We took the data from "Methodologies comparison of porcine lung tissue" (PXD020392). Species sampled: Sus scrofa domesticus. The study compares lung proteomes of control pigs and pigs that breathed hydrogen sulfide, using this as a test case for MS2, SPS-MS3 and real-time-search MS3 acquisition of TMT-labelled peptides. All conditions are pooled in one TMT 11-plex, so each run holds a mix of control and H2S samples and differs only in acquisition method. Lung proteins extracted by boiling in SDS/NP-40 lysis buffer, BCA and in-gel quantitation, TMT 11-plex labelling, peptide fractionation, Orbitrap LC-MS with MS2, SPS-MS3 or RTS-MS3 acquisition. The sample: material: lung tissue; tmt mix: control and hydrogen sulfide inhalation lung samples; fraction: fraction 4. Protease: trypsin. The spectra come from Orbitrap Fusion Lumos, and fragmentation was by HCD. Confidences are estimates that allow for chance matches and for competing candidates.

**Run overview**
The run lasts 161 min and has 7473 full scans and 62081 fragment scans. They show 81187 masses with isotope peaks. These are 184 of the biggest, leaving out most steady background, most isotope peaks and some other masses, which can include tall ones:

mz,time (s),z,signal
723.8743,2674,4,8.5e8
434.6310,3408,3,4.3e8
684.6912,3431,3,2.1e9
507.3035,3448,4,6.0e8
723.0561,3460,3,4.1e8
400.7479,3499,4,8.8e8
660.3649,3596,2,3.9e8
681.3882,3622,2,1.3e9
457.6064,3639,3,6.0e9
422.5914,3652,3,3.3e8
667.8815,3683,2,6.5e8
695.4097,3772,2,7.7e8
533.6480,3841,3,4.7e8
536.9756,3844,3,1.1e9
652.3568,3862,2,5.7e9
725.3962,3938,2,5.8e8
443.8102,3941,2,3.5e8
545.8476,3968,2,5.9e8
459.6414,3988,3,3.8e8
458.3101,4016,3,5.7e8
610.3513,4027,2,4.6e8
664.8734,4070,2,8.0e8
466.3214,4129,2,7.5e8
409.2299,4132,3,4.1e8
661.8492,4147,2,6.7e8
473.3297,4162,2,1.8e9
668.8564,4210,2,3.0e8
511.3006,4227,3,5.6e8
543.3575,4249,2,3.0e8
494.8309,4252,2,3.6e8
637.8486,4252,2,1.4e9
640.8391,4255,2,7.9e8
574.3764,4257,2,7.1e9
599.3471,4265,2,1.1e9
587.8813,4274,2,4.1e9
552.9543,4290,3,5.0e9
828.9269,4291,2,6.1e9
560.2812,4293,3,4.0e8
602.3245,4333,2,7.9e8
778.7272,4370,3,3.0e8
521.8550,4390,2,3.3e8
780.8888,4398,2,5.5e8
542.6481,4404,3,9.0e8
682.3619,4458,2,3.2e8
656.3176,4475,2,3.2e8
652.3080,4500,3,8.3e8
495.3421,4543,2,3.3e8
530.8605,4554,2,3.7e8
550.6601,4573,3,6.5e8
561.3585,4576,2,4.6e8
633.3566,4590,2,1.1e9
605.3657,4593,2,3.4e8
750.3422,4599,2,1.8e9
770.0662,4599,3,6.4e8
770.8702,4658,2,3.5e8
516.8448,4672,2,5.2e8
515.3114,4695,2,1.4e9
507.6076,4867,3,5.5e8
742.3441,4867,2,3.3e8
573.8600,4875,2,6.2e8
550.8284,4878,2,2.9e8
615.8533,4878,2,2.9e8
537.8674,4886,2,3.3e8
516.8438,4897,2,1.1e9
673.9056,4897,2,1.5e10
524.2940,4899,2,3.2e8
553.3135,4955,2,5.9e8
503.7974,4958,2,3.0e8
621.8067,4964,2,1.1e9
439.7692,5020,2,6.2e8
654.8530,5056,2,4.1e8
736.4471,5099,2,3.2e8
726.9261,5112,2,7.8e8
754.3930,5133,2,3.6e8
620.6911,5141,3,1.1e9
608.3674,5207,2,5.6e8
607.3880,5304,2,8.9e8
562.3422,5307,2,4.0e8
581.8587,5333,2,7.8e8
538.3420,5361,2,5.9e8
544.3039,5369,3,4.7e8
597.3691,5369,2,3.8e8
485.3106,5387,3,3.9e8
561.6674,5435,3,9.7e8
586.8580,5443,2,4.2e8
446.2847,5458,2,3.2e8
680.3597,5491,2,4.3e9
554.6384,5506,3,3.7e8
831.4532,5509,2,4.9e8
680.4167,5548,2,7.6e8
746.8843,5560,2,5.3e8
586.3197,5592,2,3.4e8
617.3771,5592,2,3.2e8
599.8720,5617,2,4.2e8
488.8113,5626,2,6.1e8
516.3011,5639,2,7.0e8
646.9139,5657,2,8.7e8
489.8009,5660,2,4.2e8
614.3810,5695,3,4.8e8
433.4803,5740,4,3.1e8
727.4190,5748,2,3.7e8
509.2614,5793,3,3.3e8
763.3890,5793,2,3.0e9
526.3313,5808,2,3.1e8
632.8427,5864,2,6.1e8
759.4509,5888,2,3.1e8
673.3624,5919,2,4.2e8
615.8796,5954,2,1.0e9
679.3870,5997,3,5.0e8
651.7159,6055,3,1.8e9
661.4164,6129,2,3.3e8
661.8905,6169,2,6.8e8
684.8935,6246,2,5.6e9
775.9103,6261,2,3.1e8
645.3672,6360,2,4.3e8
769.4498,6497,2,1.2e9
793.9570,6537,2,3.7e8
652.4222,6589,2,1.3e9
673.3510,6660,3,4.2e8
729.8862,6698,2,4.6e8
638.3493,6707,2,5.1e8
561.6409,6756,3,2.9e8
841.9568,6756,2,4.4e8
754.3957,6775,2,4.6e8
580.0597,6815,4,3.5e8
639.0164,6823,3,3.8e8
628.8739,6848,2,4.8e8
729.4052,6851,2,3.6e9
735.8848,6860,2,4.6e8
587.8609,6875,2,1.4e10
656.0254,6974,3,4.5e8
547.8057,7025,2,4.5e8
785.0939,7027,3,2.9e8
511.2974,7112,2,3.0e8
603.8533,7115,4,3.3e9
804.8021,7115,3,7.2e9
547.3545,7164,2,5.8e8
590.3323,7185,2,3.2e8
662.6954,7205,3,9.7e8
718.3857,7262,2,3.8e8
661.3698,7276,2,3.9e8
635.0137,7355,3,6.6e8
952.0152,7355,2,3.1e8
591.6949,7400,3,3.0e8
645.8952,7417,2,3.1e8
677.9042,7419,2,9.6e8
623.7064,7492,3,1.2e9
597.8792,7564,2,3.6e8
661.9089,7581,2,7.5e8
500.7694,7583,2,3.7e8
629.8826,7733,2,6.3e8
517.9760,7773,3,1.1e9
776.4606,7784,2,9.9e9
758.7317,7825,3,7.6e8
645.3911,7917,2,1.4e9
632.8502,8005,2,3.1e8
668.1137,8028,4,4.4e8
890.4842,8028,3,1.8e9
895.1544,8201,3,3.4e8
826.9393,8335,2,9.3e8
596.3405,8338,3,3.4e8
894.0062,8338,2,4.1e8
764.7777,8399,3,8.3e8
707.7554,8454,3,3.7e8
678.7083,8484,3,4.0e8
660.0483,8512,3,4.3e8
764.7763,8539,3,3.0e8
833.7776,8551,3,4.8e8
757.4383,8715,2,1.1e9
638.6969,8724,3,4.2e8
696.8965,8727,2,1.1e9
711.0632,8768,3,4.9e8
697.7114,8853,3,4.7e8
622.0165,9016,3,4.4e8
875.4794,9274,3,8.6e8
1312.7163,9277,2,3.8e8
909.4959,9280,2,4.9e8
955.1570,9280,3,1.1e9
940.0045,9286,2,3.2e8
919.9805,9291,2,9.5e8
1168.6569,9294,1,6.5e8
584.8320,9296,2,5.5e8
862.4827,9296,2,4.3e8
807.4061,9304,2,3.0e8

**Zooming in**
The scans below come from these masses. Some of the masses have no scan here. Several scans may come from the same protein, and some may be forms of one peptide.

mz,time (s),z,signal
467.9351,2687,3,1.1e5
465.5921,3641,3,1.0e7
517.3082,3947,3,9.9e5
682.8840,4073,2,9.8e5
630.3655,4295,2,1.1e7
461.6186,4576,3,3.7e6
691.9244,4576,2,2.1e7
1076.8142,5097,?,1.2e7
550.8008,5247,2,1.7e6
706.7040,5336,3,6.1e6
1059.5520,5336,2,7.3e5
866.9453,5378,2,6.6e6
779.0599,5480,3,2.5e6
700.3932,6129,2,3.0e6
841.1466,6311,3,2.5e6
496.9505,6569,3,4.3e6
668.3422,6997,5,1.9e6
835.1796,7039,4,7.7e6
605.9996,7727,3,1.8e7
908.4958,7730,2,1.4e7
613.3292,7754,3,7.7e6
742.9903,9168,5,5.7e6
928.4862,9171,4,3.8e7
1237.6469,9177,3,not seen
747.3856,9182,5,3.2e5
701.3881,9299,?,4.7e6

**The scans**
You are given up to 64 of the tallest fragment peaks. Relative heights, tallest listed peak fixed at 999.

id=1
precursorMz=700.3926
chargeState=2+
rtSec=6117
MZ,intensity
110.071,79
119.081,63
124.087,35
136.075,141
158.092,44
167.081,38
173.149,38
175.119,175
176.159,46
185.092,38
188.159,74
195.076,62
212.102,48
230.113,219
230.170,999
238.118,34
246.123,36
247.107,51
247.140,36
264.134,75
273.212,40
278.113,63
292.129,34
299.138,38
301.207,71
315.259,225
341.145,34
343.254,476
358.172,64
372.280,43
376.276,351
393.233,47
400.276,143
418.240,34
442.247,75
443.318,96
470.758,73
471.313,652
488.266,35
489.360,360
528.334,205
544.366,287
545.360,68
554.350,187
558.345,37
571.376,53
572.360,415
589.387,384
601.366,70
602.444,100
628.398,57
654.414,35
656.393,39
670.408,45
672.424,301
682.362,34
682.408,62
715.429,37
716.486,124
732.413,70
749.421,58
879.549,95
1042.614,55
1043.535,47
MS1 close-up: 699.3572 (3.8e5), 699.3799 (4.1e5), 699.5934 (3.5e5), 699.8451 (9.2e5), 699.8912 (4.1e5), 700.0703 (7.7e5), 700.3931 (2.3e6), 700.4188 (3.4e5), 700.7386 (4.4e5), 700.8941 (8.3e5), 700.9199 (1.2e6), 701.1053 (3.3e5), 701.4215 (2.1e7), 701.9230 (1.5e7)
Top hit: TQQYYNILK[+229.1629]
Chance of being right: 0.99
Assignments: immonium Y (136.075), b2-H2O (212.102), b2 (230.113), whole tag (230.170), b3-NH3 (341.145), b3 (358.172), y1 (376.276), y2 (489.360), y3 (602.444), y4 (716.486), y5 (879.549), y6 (1042.614)

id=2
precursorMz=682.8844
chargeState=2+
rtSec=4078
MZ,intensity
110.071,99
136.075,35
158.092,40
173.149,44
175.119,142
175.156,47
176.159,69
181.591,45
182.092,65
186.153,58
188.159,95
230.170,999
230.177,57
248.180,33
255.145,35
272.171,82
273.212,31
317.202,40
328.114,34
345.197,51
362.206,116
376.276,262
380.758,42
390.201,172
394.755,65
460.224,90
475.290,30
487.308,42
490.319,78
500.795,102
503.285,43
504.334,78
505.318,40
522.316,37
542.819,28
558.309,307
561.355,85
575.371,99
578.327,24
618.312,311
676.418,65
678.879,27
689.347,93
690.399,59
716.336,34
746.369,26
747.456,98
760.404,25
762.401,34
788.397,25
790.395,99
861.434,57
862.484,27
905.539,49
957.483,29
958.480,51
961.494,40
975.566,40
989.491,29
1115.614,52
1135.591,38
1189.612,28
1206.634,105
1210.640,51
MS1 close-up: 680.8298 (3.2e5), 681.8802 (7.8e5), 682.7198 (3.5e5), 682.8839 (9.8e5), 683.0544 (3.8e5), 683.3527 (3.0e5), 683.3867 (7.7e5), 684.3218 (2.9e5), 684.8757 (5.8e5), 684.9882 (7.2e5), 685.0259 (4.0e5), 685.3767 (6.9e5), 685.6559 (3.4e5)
Top hit: [+229.1629]-C[+57.0215]LDATAQK[+229.1629]
Chance of being right: 0.99
Assignments: whole tag (230.170), a1 (362.206), y1 (376.276), b1 (390.201), a2 (475.290), y2-NH3 (487.308), b2 (503.285), y2 (504.334), y3 (575.371), b3 (618.312), y4 (676.418), b4 (689.347), y5 (747.456), a5 (762.401), b5 (790.395), b6 (861.434), y6 (862.484), a7 (961.494), y7 (975.566), b7 (989.491)

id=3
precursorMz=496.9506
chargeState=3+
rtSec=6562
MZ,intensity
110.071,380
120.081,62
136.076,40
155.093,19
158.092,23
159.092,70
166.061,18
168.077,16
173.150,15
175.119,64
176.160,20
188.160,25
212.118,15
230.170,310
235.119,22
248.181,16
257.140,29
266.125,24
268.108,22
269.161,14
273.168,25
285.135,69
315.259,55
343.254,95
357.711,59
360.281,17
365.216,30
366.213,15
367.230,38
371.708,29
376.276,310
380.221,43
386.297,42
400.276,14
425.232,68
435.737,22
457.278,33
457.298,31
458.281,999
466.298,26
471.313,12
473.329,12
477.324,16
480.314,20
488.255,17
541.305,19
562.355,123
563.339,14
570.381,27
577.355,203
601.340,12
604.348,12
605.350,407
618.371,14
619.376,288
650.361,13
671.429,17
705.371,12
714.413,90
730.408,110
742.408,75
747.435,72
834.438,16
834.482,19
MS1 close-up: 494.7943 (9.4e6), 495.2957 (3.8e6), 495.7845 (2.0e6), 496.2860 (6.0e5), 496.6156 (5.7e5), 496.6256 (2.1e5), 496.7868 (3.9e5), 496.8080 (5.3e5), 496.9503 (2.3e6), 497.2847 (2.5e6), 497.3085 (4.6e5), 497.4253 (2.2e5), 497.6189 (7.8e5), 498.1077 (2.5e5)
Top hit: [+229.1629]-LDFHQGWK[+229.1629]
Chance of being right: 0.99
Assignments: immonium H (110.071), immonium F (120.081), immonium W (159.092), whole tag (230.170), int FH-CO (257.140), int HQ (266.125), y2-NH3++ (273.168), int FH (285.135), a1 (315.259), b1 (343.254), b4++ (371.708), y1 (376.276), b5++ (435.737), b2 (458.281), y2 (562.355), a3 (577.355), b3 (605.350), y3 (619.376), a4 (714.413), y4-NH3 (730.408), b4 (742.408), y4 (747.435)

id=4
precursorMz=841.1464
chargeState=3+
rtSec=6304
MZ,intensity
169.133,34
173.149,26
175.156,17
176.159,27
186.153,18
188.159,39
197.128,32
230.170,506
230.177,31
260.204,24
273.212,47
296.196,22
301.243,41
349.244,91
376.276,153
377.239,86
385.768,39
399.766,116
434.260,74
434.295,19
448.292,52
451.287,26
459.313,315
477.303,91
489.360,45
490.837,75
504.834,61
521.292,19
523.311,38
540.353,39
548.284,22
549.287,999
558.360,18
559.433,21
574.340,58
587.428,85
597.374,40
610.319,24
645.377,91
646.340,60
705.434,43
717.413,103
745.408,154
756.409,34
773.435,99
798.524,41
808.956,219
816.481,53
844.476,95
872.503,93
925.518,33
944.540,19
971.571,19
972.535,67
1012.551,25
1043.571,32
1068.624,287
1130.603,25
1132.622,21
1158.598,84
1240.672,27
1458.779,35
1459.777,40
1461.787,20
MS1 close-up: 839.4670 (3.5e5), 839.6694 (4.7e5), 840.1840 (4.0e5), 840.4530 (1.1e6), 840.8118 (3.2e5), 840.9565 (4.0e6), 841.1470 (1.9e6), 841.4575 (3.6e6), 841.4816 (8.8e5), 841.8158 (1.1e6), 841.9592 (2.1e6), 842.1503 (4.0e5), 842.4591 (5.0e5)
Top hit: [+229.1629]-K[+229.1629]PNPLANTNTSGYSELK[+229.1629]
Chance of being right: 0.90
Assignments: whole tag (230.170), y1 (376.276), b3++ (399.766), b4++ (448.292), y2 (489.360), b5++ (504.834), b6++ (540.353), a1 (559.433), b1 (587.428), b7++ (597.374), y4 (705.434), b3 (798.524), y6 (925.518), y7 (1012.551)
Likely interfering peptide: [+229.1629]-FGDPVVQADM[+15.9949]K[+229.1629], 2+, precursor 840.96. Ions: b2 (434.260), y2 (523.311), b3 (549.287), b4 (646.340), b5 (745.408), b6 (844.476), b7 (972.535), b8 (1043.571), y8 (1132.622), b9 (1158.598)

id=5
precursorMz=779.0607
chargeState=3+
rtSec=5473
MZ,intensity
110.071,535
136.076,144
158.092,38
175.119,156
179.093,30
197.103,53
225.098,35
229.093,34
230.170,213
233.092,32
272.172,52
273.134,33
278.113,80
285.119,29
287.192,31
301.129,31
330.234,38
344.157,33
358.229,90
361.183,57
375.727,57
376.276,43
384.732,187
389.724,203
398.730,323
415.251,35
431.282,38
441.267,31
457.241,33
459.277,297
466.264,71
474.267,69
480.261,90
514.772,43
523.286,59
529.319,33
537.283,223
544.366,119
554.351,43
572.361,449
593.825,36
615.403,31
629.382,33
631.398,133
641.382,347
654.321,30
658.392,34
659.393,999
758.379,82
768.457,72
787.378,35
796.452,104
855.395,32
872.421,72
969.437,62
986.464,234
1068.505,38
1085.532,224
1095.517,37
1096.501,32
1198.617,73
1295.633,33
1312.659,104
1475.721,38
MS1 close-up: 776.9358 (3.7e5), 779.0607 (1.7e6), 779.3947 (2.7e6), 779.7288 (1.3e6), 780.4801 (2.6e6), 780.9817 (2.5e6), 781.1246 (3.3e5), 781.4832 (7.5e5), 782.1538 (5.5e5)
Top hit: [+229.1629]-GATLSHYNIVNNSNM[+15.9949]IGER
Chance of being right: 0.99
Assignments: immonium H (110.071), immonium Y (136.076), y1-NH3 (158.092), y1 (175.119), int SH-CO (197.103), int SH (225.098), int NN (229.093), whole tag (230.170), int HY-CO (273.134), int YN (278.113), b1 (287.192), int HY (301.129), a2 (330.234), y3-NH3 (344.157), b2 (358.229), y3 (361.183), b6-H2O++ (389.724), b6++ (398.730), a3 (431.282), b3-H2O (441.267), y4-NH3 (457.241), b3 (459.277), y4 (474.267), b7++ (480.261), b8++ (537.283), a4 (544.366), b4-H2O (554.351), b4 (572.361), b9++ (593.825), a5 (631.398), b5-H2O (641.382), b5 (659.393), y7-CH4SO (758.379), a6 (768.457), b6 (796.452), y8-CH4SO (872.421), y9-CH4SO (986.464), y10-CH4SO (1085.532), y11-CH4SO (1198.617), y12-CH4SO (1312.659), y13-CH4SO (1475.721)

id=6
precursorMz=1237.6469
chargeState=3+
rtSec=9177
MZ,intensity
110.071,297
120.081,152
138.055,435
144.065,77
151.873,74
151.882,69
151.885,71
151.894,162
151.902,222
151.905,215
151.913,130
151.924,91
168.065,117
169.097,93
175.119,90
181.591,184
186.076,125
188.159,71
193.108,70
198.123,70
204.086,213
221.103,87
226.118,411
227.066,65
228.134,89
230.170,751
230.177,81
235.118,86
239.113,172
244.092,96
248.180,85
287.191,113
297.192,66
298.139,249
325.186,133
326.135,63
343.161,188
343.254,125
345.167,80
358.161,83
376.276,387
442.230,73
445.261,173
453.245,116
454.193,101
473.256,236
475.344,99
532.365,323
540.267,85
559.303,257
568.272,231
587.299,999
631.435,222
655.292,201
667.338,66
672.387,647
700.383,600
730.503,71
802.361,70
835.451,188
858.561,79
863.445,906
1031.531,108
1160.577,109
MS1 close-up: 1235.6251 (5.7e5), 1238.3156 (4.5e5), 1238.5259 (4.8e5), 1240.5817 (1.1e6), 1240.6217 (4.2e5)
Top hit: [+229.1629]-GGENIYPAELEDFFHTHPQVQDVQVVGVK[+229.1629]
Chance of being right: 0.90
Assignments: immonium H (110.071), immonium F (120.081), whole tag (230.170), b1 (287.191), int PAE (298.139), int PQV (325.186), int VQD (343.161), int LED (358.161), y1 (376.276), int VQDV (442.230), a3 (445.261), int PQVQ (453.245), b3 (473.256), y2 (475.344), y3 (532.365), int PAELE (540.267), a4 (559.303), int PQVQD (568.272), b4 (587.299), y4 (631.435), int PAELED (655.292), int PQVQDV (667.338), a5 (672.387), b5 (700.383), y5 (730.503), a6 (835.451), y6 (858.561), b6 (863.445), b8 (1031.531), b9 (1160.577)

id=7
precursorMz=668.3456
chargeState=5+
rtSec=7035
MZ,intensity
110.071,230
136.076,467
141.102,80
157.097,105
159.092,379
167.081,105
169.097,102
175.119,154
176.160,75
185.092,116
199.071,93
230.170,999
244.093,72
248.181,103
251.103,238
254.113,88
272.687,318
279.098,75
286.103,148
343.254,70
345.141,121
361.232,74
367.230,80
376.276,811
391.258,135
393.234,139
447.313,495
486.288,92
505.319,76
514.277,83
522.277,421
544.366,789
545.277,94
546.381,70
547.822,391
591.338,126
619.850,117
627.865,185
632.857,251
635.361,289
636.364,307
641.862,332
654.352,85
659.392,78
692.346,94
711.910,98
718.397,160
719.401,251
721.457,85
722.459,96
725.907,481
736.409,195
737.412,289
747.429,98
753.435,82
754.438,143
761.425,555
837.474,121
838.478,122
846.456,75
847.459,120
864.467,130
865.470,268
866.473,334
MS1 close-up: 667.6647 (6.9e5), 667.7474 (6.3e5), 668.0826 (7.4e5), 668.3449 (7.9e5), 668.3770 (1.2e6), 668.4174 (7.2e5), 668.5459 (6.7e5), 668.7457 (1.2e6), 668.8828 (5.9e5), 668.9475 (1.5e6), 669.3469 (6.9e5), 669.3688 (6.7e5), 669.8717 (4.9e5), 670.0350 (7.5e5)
Top hit: [+229.1629]-HGK[+229.1629]PTDSTPAAWTQDYVDYSDPAK[+229.1629]
Chance of being right: 0.90
Assignments: immonium H (110.071), immonium Y (136.076), int PA-CO (141.102), immonium W (159.092), int PA (169.097), whole tag (230.170), int QD (244.093), int YS (251.103), y3++ (272.687), int DY (279.098), int TQD (345.141), b1 (367.230), y1 (376.276), b3++ (391.258), y2 (447.313), y3 (544.366), b6++ (547.822), b7++ (591.338), b8-H2O++ (632.857), b8++ (641.862), y4 (659.392), b10++ (725.907), b11++ (761.425)

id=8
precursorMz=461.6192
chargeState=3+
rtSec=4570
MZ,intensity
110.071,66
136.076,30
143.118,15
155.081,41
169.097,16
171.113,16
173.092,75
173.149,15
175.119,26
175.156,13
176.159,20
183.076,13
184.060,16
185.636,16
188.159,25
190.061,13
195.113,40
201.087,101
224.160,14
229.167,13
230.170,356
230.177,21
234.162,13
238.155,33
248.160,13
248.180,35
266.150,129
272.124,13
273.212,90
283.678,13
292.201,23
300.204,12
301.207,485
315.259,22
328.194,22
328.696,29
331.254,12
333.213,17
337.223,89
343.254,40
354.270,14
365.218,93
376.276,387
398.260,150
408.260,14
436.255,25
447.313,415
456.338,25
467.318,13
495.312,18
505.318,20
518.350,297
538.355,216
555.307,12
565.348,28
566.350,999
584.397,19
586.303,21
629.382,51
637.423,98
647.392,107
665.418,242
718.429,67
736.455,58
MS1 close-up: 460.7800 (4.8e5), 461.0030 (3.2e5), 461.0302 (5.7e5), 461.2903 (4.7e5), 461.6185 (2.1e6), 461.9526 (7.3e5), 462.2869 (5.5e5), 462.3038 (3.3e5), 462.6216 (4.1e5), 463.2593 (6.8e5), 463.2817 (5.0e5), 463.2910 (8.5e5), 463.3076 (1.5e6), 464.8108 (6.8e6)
Top hit: [+229.1629]-APPAVAEAAK[+229.1629]
Chance of being right: 0.99
Assignments: int AV-CO (143.118), int PA (169.097), int AV (171.113), int AE-CO (173.092), int AE-H2O (183.076), int PP (195.113), int AE (201.087), y2++ (224.160), whole tag (230.170), int PPA (266.150), int AEA (272.124), a1 (273.212), b1 (301.207), int PPAV (365.218), y1 (376.276), b2 (398.260), y7-NH3++ (436.255), y2 (447.313), a3 (467.318), b3 (495.312), y3 (518.350), a4 (538.355), b4 (566.350), y4-H2O (629.382), a5 (637.423), y4 (647.392), b5 (665.418), y5 (718.429), b6 (736.455)

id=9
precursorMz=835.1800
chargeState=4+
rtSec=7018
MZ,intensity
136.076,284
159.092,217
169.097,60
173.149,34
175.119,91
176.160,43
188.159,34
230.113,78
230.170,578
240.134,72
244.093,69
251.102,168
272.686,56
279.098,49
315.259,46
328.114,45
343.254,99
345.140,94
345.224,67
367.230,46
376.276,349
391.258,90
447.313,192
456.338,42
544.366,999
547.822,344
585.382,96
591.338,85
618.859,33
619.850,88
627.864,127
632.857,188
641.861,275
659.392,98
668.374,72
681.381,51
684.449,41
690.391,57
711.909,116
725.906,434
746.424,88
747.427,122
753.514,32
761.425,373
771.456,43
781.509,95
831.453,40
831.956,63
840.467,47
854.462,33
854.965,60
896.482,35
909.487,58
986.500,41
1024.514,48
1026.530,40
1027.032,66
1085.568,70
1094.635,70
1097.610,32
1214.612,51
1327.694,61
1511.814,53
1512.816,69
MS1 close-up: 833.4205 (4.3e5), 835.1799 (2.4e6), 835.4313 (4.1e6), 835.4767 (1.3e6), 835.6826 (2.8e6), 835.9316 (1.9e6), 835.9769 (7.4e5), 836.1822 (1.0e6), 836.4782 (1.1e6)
Same neutral mass as scan 7, at another charge and at about the same time. Recurring here: scan 7's b8++, b10++, b11++, y1, y2, y3, y3++ and y4.
Top hit: [+229.1629]-HGK[+229.1629]PTDSTPAAWTQDYVDYSDPAK[+229.1629]
Chance of being right: 0.99
Assignments: immonium Y (136.076), immonium W (159.092), int PA (169.097), int TQ (230.113), whole tag (230.170), int PAA (240.134), int QD (244.093), int YS (251.102), y3++ (272.686), int DY (279.098), int TQD (345.140), b1 (367.230), y1 (376.276), b3++ (391.258), y2 (447.313), y3 (544.366), b6++ (547.822), b7++ (591.338), b8-H2O++ (632.857), b8++ (641.861), y4 (659.392), b9-H2O++ (681.381), b9++ (690.391), b10++ (725.906), y5 (746.424), a3 (753.514), b11++ (761.425), b3 (781.509), b12++ (854.462), b12++ M+1 (854.965), b13-NH3++ (896.482), y6 (909.487), y7 (1024.514), b15++ (1026.530), b15++ M+1 (1027.032), b6 (1094.635)
Likely interfering peptide: [+229.1629]-LIEVNGQNVEGLR, 2+, precursor 835.48. Ions: y1 (175.119), y3 (345.224), b2 (456.338), b3 (585.382), b4 (684.449), y9 (986.500), y10 (1085.568), b8 (1097.610), y11 (1214.612), y12 (1327.694)

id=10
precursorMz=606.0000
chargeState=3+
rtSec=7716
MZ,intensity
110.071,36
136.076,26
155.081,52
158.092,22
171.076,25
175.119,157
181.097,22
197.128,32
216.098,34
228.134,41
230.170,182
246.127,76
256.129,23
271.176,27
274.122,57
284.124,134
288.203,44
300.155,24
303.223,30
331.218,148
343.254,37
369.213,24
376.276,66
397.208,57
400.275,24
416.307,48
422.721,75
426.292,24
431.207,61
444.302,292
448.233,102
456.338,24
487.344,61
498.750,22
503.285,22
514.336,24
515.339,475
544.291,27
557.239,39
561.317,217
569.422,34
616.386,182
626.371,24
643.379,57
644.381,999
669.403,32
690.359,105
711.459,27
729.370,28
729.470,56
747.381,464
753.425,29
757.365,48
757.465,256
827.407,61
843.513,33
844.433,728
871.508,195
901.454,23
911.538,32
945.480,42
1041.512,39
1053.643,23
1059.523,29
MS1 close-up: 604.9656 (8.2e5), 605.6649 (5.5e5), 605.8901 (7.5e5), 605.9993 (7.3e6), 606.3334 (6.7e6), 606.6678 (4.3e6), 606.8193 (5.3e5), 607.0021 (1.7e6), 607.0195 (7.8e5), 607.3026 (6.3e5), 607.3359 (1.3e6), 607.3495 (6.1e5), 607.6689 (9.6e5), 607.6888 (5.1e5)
Top hit: [+229.1629]-TLAELNTPGELC[+57.0215]IR
Chance of being right: 0.99
Assignments: int PG (155.081), y1-NH3 (158.092), y1 (175.119), int NT (216.098), int LN (228.134), whole tag (230.170), int LC[+57.0215]-CO (246.127), int TPG (256.129), y2-NH3 (271.176), int LC[+57.0215] (274.122), int PGE (284.124), y2 (288.203), int GEL (300.155), a1 (303.223), b1 (331.218), int PGEL (397.208), a2 (416.307), y7++ (422.721), b2-H2O (426.292), y3-NH3 (431.207), b2 (444.302), y3 (448.233), a3 (487.344), b3 (515.339), y4-NH3 (544.291), int PGELC[+57.0215] (557.239), y4 (561.317), a4 (616.386), b4-H2O (626.371), b4 (644.381), y5 (690.359), y6-H2O (729.370), a5 (729.470), y6 (747.381), b5 (757.465), y7-NH3 (827.407), a6 (843.513), y7 (844.433), b6 (871.508), y8 (945.480), y9-H2O (1041.512), y9 (1059.523)

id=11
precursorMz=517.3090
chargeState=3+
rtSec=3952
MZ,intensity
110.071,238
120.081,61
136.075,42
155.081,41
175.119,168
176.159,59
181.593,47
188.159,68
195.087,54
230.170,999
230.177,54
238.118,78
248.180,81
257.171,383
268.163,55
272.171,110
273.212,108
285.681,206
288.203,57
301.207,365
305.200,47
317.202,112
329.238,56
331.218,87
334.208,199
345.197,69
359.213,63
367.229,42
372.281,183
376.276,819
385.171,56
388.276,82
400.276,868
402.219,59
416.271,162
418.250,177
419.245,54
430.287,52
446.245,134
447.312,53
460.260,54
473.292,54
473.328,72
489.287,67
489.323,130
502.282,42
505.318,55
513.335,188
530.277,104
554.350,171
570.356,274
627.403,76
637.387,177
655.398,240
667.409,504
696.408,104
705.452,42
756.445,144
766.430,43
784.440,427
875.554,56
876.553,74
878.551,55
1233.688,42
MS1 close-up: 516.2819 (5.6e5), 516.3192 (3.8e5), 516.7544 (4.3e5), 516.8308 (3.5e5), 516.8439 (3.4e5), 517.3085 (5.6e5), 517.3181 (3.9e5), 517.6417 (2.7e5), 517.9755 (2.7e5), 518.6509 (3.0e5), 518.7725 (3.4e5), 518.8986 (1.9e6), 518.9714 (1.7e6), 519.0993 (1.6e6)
Top hit: [+229.1629]-AVPGTEVPGHK[+229.1629]
Chance of being right: 0.99
Assignments: immonium H (110.071), int PG (155.081), int GH (195.087), whole tag (230.170), y2++ (257.171), a1 (273.212), y3++ (285.681), b1 (301.207), y4++ (334.208), a2 (372.281), y1 (376.276), int PGTE (385.171), b2 (400.276), y2 (513.335), b4 (554.350), y3 (570.356), a5 (627.403), b5-H2O (637.387), b5 (655.398), y4 (667.409), a6 (756.445), b6-H2O (766.430), b6 (784.440)

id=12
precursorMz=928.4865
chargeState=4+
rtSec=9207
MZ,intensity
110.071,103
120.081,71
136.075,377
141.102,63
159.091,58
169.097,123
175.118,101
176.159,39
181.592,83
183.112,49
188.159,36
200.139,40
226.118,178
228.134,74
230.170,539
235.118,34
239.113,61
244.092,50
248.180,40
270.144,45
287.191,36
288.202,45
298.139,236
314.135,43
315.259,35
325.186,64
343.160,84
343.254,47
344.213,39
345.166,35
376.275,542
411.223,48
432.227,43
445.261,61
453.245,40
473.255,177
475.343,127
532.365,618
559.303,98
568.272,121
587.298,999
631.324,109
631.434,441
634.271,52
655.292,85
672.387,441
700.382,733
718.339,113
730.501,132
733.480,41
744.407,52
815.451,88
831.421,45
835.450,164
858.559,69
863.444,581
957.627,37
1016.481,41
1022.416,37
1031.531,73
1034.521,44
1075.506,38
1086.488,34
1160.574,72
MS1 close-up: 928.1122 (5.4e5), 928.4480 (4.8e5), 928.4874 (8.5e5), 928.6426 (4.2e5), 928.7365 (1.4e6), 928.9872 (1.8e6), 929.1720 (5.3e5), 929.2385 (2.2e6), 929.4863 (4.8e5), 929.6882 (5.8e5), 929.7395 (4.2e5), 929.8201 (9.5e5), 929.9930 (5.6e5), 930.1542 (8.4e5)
Same neutral mass as scan 6, in a different charge state and at about the same time. Shared peaks include scan 6's b8, b9, y1, y2, y3, y4, y5 and y6.
Top hit: [+229.1629]-GGENIYPAELEDFFHTHPQVQDVQVVGVK[+229.1629]
Chance of being right: 0.99
Assignments: immonium H (110.071), immonium F (120.081), immonium Y (136.075), int PA-CO (141.102), int PA (169.097), int NI-CO (200.139), int PQ (226.118), int NI (228.134), whole tag (230.170), int HP (235.118), int HT (239.113), int EN (244.092), b1 (287.191), int PAE (298.139), int PQV (325.186), int VQD (343.160), b2 (344.213), y1 (376.275), int PAEL (411.223), a3 (445.261), int PQVQ (453.245), b3 (473.255), y2 (475.343), y3 (532.365), a4 (559.303), int PQVQD (568.272), b4 (587.298), y4 (631.434), int PAELED (655.292), a5 (672.387), b5 (700.382), y5 (730.501), a6 (835.450), y6 (858.559), b6 (863.444), y7 (957.627), b16-H2O++ (1016.481), b8 (1031.531), b9 (1160.574)
Likely interfering peptide: [+229.1629]-NC[+57.0215]VDINEC[+57.0215]VLNSLLC[+57.0215]DNGQC[+57.0215]R, 3+, precursor 928.09. Ions: y1 (175.118), y5 (634.271), b4 (718.339), b5 (831.421), y8 (1022.416)

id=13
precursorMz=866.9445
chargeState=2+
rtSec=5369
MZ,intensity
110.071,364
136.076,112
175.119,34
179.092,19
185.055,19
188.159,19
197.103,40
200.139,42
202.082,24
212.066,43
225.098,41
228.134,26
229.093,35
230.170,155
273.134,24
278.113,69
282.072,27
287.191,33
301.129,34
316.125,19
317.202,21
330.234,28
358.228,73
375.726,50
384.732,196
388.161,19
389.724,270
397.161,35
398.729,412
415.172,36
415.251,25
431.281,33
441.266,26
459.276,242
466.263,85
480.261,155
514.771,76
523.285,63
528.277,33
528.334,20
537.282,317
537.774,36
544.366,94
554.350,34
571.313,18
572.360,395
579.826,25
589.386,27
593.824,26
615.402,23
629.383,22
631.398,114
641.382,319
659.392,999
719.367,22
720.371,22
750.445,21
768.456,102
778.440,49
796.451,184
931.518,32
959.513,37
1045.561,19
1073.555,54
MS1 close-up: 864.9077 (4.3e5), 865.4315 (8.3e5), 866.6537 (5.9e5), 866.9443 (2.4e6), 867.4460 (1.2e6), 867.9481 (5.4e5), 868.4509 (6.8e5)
Against scan 5, this peptide measures about 602.29 Da lighter. The peaks in common include that scan's b2, b3, b4, b5, b6, b7++, b8++ and b9++.
Top hit: [+229.1629]-GATLSHYNIVNNSN
Chance of being right: 0.99
Assignments: immonium H (110.071), immonium Y (136.076), int SH-CO (197.103), int NI-CO (200.139), y2-H2O (202.082), int SH (225.098), int NI (228.134), int NN (229.093), whole tag (230.170), int HY-CO (273.134), int YN (278.113), b1 (287.191), int HY (301.129), y3-H2O (316.125), a2 (330.234), b2 (358.228), int SHY (388.161), int HYN (415.172), a3 (431.281), b3-H2O (441.266), b3 (459.276), b7++ (480.261), b8-H2O++ (528.277), b8++ (537.282), a4 (544.366), b4-H2O (554.350), b4 (572.360), b9++ (593.824), a5 (631.398), b5-H2O (641.382), b5 (659.392), a6 (768.456), b6-H2O (778.440), b6 (796.451), a7 (931.518), b7 (959.513), a8 (1045.561), b8 (1073.555)

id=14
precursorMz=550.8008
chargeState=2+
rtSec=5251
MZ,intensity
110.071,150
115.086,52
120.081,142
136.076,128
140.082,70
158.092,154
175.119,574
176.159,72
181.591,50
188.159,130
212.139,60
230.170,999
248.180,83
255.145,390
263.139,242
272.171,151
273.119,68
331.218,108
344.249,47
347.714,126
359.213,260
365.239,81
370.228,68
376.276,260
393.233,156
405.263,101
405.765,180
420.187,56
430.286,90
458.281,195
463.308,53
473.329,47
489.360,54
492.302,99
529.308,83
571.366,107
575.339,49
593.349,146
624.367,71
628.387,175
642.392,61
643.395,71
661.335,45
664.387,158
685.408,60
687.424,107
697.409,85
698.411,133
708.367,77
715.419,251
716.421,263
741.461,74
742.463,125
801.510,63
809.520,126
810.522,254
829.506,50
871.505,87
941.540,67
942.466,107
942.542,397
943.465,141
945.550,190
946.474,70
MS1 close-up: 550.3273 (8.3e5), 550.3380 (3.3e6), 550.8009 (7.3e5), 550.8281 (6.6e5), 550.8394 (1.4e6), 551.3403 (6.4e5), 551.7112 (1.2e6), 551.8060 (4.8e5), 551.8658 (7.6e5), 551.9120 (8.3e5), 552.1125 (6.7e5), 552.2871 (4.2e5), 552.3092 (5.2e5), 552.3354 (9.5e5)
Top hit: [+229.1629]-YVTAFDR
Chance of being right: 0.95
Assignments: immonium F (120.081), immonium Y (136.076), y1-NH3 (158.092), y1 (175.119), whole tag (230.170), y2-NH3 (273.119), a1 (365.239), b1 (393.233), y3-NH3 (420.187), b2 (492.302), b3-H2O (575.339), b3 (593.349), b4 (664.387), y6 (708.367)

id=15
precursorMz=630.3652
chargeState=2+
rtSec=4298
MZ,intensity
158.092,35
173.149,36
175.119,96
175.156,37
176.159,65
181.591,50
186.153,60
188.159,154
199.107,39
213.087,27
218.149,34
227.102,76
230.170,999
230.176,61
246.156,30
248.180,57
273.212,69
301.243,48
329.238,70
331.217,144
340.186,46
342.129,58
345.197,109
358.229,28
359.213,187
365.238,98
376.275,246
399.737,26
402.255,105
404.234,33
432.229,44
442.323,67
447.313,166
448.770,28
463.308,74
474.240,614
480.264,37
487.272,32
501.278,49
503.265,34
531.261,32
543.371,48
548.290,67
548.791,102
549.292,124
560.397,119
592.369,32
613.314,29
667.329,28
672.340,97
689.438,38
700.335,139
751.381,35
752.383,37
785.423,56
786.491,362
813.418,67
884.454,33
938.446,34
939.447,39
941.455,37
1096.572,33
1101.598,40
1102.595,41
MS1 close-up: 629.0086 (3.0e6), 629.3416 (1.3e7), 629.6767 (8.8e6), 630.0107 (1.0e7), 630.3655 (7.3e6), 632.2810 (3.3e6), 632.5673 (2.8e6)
Top hit: [+229.1629]-EDPELAK[+229.1629]
Chance of being right: 0.99
Assignments: whole tag (230.170), a1 (331.217), int PEL (340.186), int DPE (342.129), b1 (359.213), y1 (376.275), y2 (447.313), b2 (474.240), y3-NH3 (543.371), y3 (560.397), a4 (672.340), y4 (689.438), b4 (700.335), a5 (785.423), y5 (786.491), b5 (813.418), b6 (884.454)

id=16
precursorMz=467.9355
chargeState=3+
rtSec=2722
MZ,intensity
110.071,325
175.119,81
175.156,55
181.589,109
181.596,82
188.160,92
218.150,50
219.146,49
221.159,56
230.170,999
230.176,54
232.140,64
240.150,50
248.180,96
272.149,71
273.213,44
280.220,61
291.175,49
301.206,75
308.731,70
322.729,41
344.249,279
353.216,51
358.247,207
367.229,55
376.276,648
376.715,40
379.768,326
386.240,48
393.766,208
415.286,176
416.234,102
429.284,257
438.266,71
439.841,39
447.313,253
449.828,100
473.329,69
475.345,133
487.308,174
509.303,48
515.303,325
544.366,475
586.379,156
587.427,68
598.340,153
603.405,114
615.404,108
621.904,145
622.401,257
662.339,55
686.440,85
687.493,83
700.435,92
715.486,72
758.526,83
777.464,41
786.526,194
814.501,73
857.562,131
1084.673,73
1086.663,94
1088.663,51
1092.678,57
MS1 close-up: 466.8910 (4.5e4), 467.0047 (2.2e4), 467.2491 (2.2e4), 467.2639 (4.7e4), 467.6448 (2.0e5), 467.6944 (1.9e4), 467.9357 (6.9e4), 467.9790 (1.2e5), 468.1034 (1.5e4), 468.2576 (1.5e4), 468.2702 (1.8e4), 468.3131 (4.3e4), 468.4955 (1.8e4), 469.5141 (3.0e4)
Top hit: [+229.1629]-EGVM[+15.9949]HQVK[+229.1629]
Chance of being right: 0.85
Assignments: immonium H (110.071), whole tag (230.170), y1 (376.276), b2 (416.234), y2 (475.345), a3 (487.308), b3 (515.303), y3-NH3 (586.379), b4-CH4SO (598.340), y3 (603.405), b4 (662.339)
Likely interfering peptide: [+229.1629]-K[+229.1629]GAAAPAK[+229.1629], 3+, precursor 467.64. Ions: y2 (447.313), y3 (544.366), y4 (615.404), y5 (686.440), b3 (715.486), b4 (786.526), y7 (814.501), b5 (857.562)

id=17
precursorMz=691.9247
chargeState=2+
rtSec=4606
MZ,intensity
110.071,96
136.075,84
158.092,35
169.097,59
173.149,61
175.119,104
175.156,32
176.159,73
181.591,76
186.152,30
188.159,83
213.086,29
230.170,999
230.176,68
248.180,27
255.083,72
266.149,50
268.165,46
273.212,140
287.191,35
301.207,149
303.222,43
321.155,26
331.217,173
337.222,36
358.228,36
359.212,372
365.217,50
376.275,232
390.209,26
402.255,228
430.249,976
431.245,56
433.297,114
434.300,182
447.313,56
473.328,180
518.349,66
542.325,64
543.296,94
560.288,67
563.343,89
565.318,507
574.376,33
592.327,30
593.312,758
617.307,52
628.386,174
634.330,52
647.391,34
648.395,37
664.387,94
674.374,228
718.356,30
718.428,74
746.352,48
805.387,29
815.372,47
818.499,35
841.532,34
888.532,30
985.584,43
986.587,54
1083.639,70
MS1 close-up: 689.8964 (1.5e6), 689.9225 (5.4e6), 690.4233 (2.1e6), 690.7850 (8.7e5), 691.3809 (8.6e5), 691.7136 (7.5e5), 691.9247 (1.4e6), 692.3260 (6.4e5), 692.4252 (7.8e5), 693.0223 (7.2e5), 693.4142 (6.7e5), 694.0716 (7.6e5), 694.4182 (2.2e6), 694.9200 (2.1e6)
The same neutral mass as scan 8, at another charge. Recurring here: scan 8's b1, y1, y2, y3, y4 and y5.
Top hit: [+229.1629]-APPAVAEAAK[+229.1629]
Chance of being right: 0.90
Assignments: whole tag (230.170), a1 (273.212), b1 (301.207), y1 (376.275), y2 (447.313), y3 (518.349), y4 (647.391), y5 (718.428), y7 (888.532), y8 (985.584)

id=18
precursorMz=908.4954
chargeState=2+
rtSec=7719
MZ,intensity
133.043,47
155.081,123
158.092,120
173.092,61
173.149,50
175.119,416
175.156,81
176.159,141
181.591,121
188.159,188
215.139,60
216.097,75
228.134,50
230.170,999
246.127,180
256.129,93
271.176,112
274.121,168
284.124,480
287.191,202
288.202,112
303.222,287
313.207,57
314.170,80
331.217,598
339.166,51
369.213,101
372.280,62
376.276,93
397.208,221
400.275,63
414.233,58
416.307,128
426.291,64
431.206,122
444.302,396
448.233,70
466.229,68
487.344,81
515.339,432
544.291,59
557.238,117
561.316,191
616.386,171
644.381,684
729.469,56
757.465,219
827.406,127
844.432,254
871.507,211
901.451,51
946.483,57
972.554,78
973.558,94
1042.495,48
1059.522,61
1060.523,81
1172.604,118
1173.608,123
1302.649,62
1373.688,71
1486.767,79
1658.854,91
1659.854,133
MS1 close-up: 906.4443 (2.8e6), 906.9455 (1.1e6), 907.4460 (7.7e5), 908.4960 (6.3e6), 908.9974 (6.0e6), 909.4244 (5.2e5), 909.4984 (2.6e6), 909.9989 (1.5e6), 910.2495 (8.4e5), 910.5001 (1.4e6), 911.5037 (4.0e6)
Same neutral mass as scan 10, in a different charge state and at about the same time. Recurring here: scan 10's b5, b6, y1, y2, y3, y4, y7 and y9.
Top hit: [+229.1629]-TLAELNTPGELC[+57.0215]IR
Chance of being right: 0.99
Assignments: immonium C(cam) (133.043), int PG (155.081), y1-NH3 (158.092), y1 (175.119), int NT (216.097), int LN (228.134), whole tag (230.170), int LC[+57.0215]-CO (246.127), int TPG (256.129), y2-NH3 (271.176), int LC[+57.0215] (274.121), int PGE (284.124), y2 (288.202), a1 (303.222), int LAE (314.170), b1 (331.217), int PGEL (397.208), a2 (416.307), b2-H2O (426.291), y3-NH3 (431.206), b2 (444.302), y3 (448.233), a3 (487.344), b3 (515.339), y4-NH3 (544.291), int PGELC[+57.0215] (557.238), y4 (561.316), a4 (616.386), b4 (644.381), a5 (729.469), b5 (757.465), y7-NH3 (827.406), y7 (844.432), b6 (871.507), b7 (972.554), b7 M+1 (973.558), y9-NH3 (1042.495), y9 (1059.522), y9 M+1 (1060.523), y10 (1172.604), y10 M+1 (1173.608)

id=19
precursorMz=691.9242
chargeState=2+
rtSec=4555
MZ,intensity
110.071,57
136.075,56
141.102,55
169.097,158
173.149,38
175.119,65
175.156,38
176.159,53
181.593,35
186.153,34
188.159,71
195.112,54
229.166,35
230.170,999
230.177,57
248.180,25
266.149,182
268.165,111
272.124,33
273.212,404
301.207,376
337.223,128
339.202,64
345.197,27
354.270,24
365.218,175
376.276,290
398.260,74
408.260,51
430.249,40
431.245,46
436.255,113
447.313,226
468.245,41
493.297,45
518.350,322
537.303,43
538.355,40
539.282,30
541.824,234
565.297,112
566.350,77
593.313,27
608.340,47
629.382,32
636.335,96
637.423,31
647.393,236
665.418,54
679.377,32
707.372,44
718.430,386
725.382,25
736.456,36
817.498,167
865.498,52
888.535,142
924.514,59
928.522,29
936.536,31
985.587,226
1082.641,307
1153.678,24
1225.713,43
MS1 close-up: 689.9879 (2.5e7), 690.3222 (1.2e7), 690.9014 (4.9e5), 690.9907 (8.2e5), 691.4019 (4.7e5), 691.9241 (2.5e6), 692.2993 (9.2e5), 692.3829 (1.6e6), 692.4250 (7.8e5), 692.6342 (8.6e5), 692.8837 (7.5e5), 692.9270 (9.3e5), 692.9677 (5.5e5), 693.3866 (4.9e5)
The same precursor as scan 17. Recurring here: scan 17's b1, y1, y2, y3, y4, y5, y7 and y8.
Top hit: [+229.1629]-APPAVAEAAK[+229.1629]
Chance of being right: 0.99
Assignments: int PA-CO (141.102), int PA (169.097), int PP (195.112), whole tag (230.170), int PPA (266.149), int PAV (268.165), int AEA (272.124), a1 (273.212), b1 (301.207), int PAVA (339.202), int PPAV (365.218), y1 (376.276), b2 (398.260), y7-NH3++ (436.255), y2 (447.313), int PAVAE (468.245), y8++ (493.297), y3 (518.350), a4 (538.355), int PAVAEA (539.282), y9++ (541.824), int PPAVAE (565.297), b4 (566.350), y4-H2O (629.382), a5 (637.423), y4 (647.393), b5 (665.418), y5 (718.430), b6 (736.456), y6 (817.498), b7 (865.498), y7 (888.535), b8 (936.536), y8 (985.587), y9 (1082.641)

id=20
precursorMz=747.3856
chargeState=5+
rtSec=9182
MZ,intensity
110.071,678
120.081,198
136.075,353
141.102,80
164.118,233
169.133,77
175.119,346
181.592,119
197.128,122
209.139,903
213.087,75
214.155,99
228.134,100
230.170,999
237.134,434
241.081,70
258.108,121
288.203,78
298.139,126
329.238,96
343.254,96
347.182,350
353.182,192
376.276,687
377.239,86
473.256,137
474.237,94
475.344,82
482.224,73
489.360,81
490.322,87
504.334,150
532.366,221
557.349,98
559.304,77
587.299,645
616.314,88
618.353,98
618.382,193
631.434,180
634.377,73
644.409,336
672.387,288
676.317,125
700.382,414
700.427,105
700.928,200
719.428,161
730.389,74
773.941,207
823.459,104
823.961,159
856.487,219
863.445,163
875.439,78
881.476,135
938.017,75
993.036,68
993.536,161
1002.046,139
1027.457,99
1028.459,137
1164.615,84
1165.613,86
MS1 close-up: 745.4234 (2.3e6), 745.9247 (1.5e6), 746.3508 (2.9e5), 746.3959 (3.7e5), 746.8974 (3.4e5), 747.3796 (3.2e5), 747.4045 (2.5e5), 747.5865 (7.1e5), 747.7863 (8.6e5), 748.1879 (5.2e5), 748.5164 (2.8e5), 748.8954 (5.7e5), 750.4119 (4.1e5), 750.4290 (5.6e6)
Top hit: [+229.1629]-GGENIYPAELEDFFHTHPQVQDVQVVGVK[+229.1629] + a sodium ion in place of a proton (+21.982 Da) (site open)
Chance of being right: 0.40
Assignments: immonium H (110.071), immonium F (120.081), immonium Y (136.075), whole tag (230.170), int PAE (298.139), y1 (376.276), b3 (473.256), y2 (475.344), y3 (532.366), a4 (559.304), b4 (587.299), y4 (631.434), a5 (672.387), b5 (700.382), y12++ (773.941), b6 (863.445)

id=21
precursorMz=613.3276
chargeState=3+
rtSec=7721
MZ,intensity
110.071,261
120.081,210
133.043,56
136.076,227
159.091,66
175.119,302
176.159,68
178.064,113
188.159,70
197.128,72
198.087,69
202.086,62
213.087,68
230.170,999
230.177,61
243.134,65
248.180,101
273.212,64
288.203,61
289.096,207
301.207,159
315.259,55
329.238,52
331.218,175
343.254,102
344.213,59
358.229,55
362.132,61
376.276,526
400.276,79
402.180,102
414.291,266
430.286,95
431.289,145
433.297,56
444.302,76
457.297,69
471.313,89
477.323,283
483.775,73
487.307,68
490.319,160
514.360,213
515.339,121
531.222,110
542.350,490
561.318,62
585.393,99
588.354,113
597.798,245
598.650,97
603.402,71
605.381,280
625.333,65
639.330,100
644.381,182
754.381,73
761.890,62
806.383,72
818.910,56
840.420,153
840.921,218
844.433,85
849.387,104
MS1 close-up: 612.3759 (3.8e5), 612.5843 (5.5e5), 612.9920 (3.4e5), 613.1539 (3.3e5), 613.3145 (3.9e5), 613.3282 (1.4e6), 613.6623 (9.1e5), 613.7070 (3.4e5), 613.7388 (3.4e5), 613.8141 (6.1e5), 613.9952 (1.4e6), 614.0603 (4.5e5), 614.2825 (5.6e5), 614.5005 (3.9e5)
Against scan 10, the neutral mass is about 21.98 Da heavier. The peaks in common include scan 10's b1, b2, b3, b4, y1, y2 and y4.
Top hit: [+229.1629]-TLAELNTPGELC[+57.0215]IR with a sodium ion in place of a proton (+21.982 Da) (unlocalised)
Chance of being right: 0.90
Assignments: immonium C(cam) (133.043), y1 (175.119), whole tag (230.170), y2 (288.203), b1 (331.218), b2 (444.302), b3 (515.339), y4 (561.318), y10++ (597.798), b4 (644.381), y13++ (754.381), y7-NH3 (849.387)

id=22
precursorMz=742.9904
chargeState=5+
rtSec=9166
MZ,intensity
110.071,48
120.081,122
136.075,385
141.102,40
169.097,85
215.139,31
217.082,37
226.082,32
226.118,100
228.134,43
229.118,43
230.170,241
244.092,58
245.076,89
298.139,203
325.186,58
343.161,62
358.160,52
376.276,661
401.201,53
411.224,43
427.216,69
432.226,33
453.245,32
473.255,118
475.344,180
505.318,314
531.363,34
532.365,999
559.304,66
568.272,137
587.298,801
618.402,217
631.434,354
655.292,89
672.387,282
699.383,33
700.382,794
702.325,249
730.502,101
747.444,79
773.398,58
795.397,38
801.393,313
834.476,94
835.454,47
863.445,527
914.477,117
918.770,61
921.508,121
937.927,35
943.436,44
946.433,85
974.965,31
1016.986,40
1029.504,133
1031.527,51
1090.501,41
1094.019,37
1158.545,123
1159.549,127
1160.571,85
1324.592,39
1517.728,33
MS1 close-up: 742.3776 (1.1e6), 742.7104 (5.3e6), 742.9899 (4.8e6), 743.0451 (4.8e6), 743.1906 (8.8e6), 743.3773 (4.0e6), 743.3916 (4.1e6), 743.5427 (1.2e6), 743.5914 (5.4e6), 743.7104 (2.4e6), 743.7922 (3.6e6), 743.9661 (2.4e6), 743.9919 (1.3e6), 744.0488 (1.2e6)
The same neutral mass as scan 12, at another charge. Shared peaks include that scan's b6, b8, b9, y1, y2, y3, y4 and y5.
Top hit: [+229.1629]-GGENIYPAELEDFFHTHPQVQDVQVVGVK[+229.1629]
Chance of being right: 0.99
Assignments: immonium H (110.071), immonium F (120.081), immonium Y (136.075), int PA-CO (141.102), int PA (169.097), int ED-CO (217.082), int EN-H2O (226.082), int PQ (226.118), int NI (228.134), whole tag (230.170), int EN (244.092), int ED (245.076), int PAE (298.139), int PQV (325.186), int VQD (343.161), int LED (358.160), y1 (376.276), int PAEL (411.224), int PQVQ (453.245), b3 (473.255), y2 (475.344), y3 (532.365), a4 (559.304), int PQVQD (568.272), b4 (587.298), y4 (631.434), int PAELED (655.292), a5 (672.387), b5 (700.382), y5 (730.502), a6 (835.454), b6 (863.445), b22+++ (918.770), b15++ (974.965), b16-NH3++ (1016.986), b8 (1031.527), b17++ (1094.019), b9 (1160.571), b12 (1517.728)

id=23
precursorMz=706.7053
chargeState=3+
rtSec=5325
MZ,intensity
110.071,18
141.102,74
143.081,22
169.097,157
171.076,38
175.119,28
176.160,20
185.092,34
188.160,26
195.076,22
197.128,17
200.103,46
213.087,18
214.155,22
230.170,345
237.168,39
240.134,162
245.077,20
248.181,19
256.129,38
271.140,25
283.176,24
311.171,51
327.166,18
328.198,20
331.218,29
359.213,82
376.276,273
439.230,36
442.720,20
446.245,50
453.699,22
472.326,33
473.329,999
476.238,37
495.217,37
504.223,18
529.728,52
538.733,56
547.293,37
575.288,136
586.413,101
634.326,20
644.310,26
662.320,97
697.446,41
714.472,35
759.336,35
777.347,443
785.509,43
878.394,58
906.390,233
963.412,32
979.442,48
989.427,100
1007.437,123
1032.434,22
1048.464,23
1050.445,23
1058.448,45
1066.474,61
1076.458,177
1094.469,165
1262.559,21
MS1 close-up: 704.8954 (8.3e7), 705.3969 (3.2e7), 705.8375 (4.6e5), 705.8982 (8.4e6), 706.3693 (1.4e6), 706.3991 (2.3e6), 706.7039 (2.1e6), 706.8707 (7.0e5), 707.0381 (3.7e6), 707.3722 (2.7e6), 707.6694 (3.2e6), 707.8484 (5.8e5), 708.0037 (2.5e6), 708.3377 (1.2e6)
Top hit: [+229.1629]-ESESDETSPAAAQLPK[+229.1629]
Chance of being right: 0.99
Assignments: int PA-CO (141.102), int AA (143.081), int PA (169.097), int SP (185.092), int AQ (200.103), whole tag (230.170), y2++ (237.168), int PAA (240.134), int DE (245.077), int SPA (256.129), int AAQ (271.140), int PAAA (311.171), int SPAA (327.166), a1 (331.218), b1 (359.213), y1 (376.276), int PAAAQ (439.230), b2 (446.245), y2 (473.329), a3 (547.293), b3 (575.288), y3 (586.413), a4 (634.326), b4-H2O (644.310), b4 (662.320), y4-NH3 (697.446), y4 (714.472), b5-H2O (759.336), b5 (777.347), y5 (785.509), a6 (878.394), b6 (906.390), a7 (979.442), b7-H2O (989.427), b7 (1007.437), a8 (1066.474), b8-H2O (1076.458), b8 (1094.469), b10 (1262.559)

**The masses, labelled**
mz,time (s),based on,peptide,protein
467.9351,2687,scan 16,[+229.1629]-EGVM[+15.9949]HQVK[+229.1629],TRIP12
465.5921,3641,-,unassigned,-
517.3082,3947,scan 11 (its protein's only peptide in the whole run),[+229.1629]-AVPGTEVPGHK[+229.1629],NOL8 (rests on one peptide)
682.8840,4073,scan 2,[+229.1629]-C[+57.0215]LDATAQK[+229.1629],ACSF2
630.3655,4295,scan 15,[+229.1629]-EDPELAK[+229.1629],TRIP12
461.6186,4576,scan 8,[+229.1629]-APPAVAEAAK[+229.1629],DKC1
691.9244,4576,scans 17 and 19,[+229.1629]-APPAVAEAAK[+229.1629],DKC1
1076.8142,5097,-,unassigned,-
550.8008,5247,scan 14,[+229.1629]-YVTAFDR,TRIP12
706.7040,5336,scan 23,[+229.1629]-ESESDETSPAAAQLPK[+229.1629],DKC1
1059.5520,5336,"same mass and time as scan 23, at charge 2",[+229.1629]-ESESDETSPAAAQLPK[+229.1629],DKC1
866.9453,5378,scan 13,[+229.1629]-GATLSHYNIVNNSN,ACSF2
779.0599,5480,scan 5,[+229.1629]-GATLSHYNIVNNSNM[+15.9949]IGER,ACSF2
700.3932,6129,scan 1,TQQYYNILK[+229.1629],ACSF2
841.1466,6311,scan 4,[+229.1629]-K[+229.1629]PNPLANTNTSGYSELK[+229.1629],TRIP12
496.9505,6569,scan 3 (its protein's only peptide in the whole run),[+229.1629]-LDFHQGWK[+229.1629],SENP3 (rests on one peptide)
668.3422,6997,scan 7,[+229.1629]-HGK[+229.1629]PTDSTPAAWTQDYVDYSDPAK[+229.1629],DKC1
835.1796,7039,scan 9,[+229.1629]-HGK[+229.1629]PTDSTPAAWTQDYVDYSDPAK[+229.1629],DKC1
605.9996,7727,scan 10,[+229.1629]-TLAELNTPGELC[+57.0215]IR,ACSF2
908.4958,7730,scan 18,[+229.1629]-TLAELNTPGELC[+57.0215]IR,ACSF2
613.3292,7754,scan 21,[+229.1629]-TLAELNTPGELC[+57.0215]IR with a sodium ion in place of a proton (+21.982 Da) (unlocalised),ACSF2
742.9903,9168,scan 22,[+229.1629]-GGENIYPAELEDFFHTHPQVQDVQVVGVK[+229.1629],ACSF2
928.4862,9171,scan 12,[+229.1629]-GGENIYPAELEDFFHTHPQVQDVQVVGVK[+229.1629],ACSF2
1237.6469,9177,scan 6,[+229.1629]-GGENIYPAELEDFFHTHPQVQDVQVVGVK[+229.1629],ACSF2
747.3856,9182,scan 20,"[+229.1629]-GGENIYPAELEDFFHTHPQVQDVQVVGVK[+229.1629] and a sodium ion in place of a proton (+21.982 Da), position not fixed by the fragments (only a guess)","ACSF2, if the peptide is right"
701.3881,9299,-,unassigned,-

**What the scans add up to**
- Scans 1, 2, 5, 6, 10, 12, 13, 18, 21 and 22: 6 peptides of Medium-chain acyl-CoA ligase ACSF2, mitochondrial (ACSF2, A0A8D1GYE4). These scans cover residues 203-210, 309-317, 398-416, 577-590 and 642-670 of its 741 residues. Scan 20 may belong here too.
- Scans 4, 14, 15 and 16: 4 peptides of E3 ubiquitin-protein ligase (TRIP12, A0A0B8RZ14). These scans cover residues 833-849, 860-866, 958-965 and 1586-1592 of its 2026 residues.
- Scans 7, 8, 9, 17, 19 and 23: 3 peptides of H/ACA ribonucleoprotein complex subunit DKC1 (DKC1, A0A4X1T866). These scans cover residues 401-424, 434-443 and 460-475 of its 527 residues.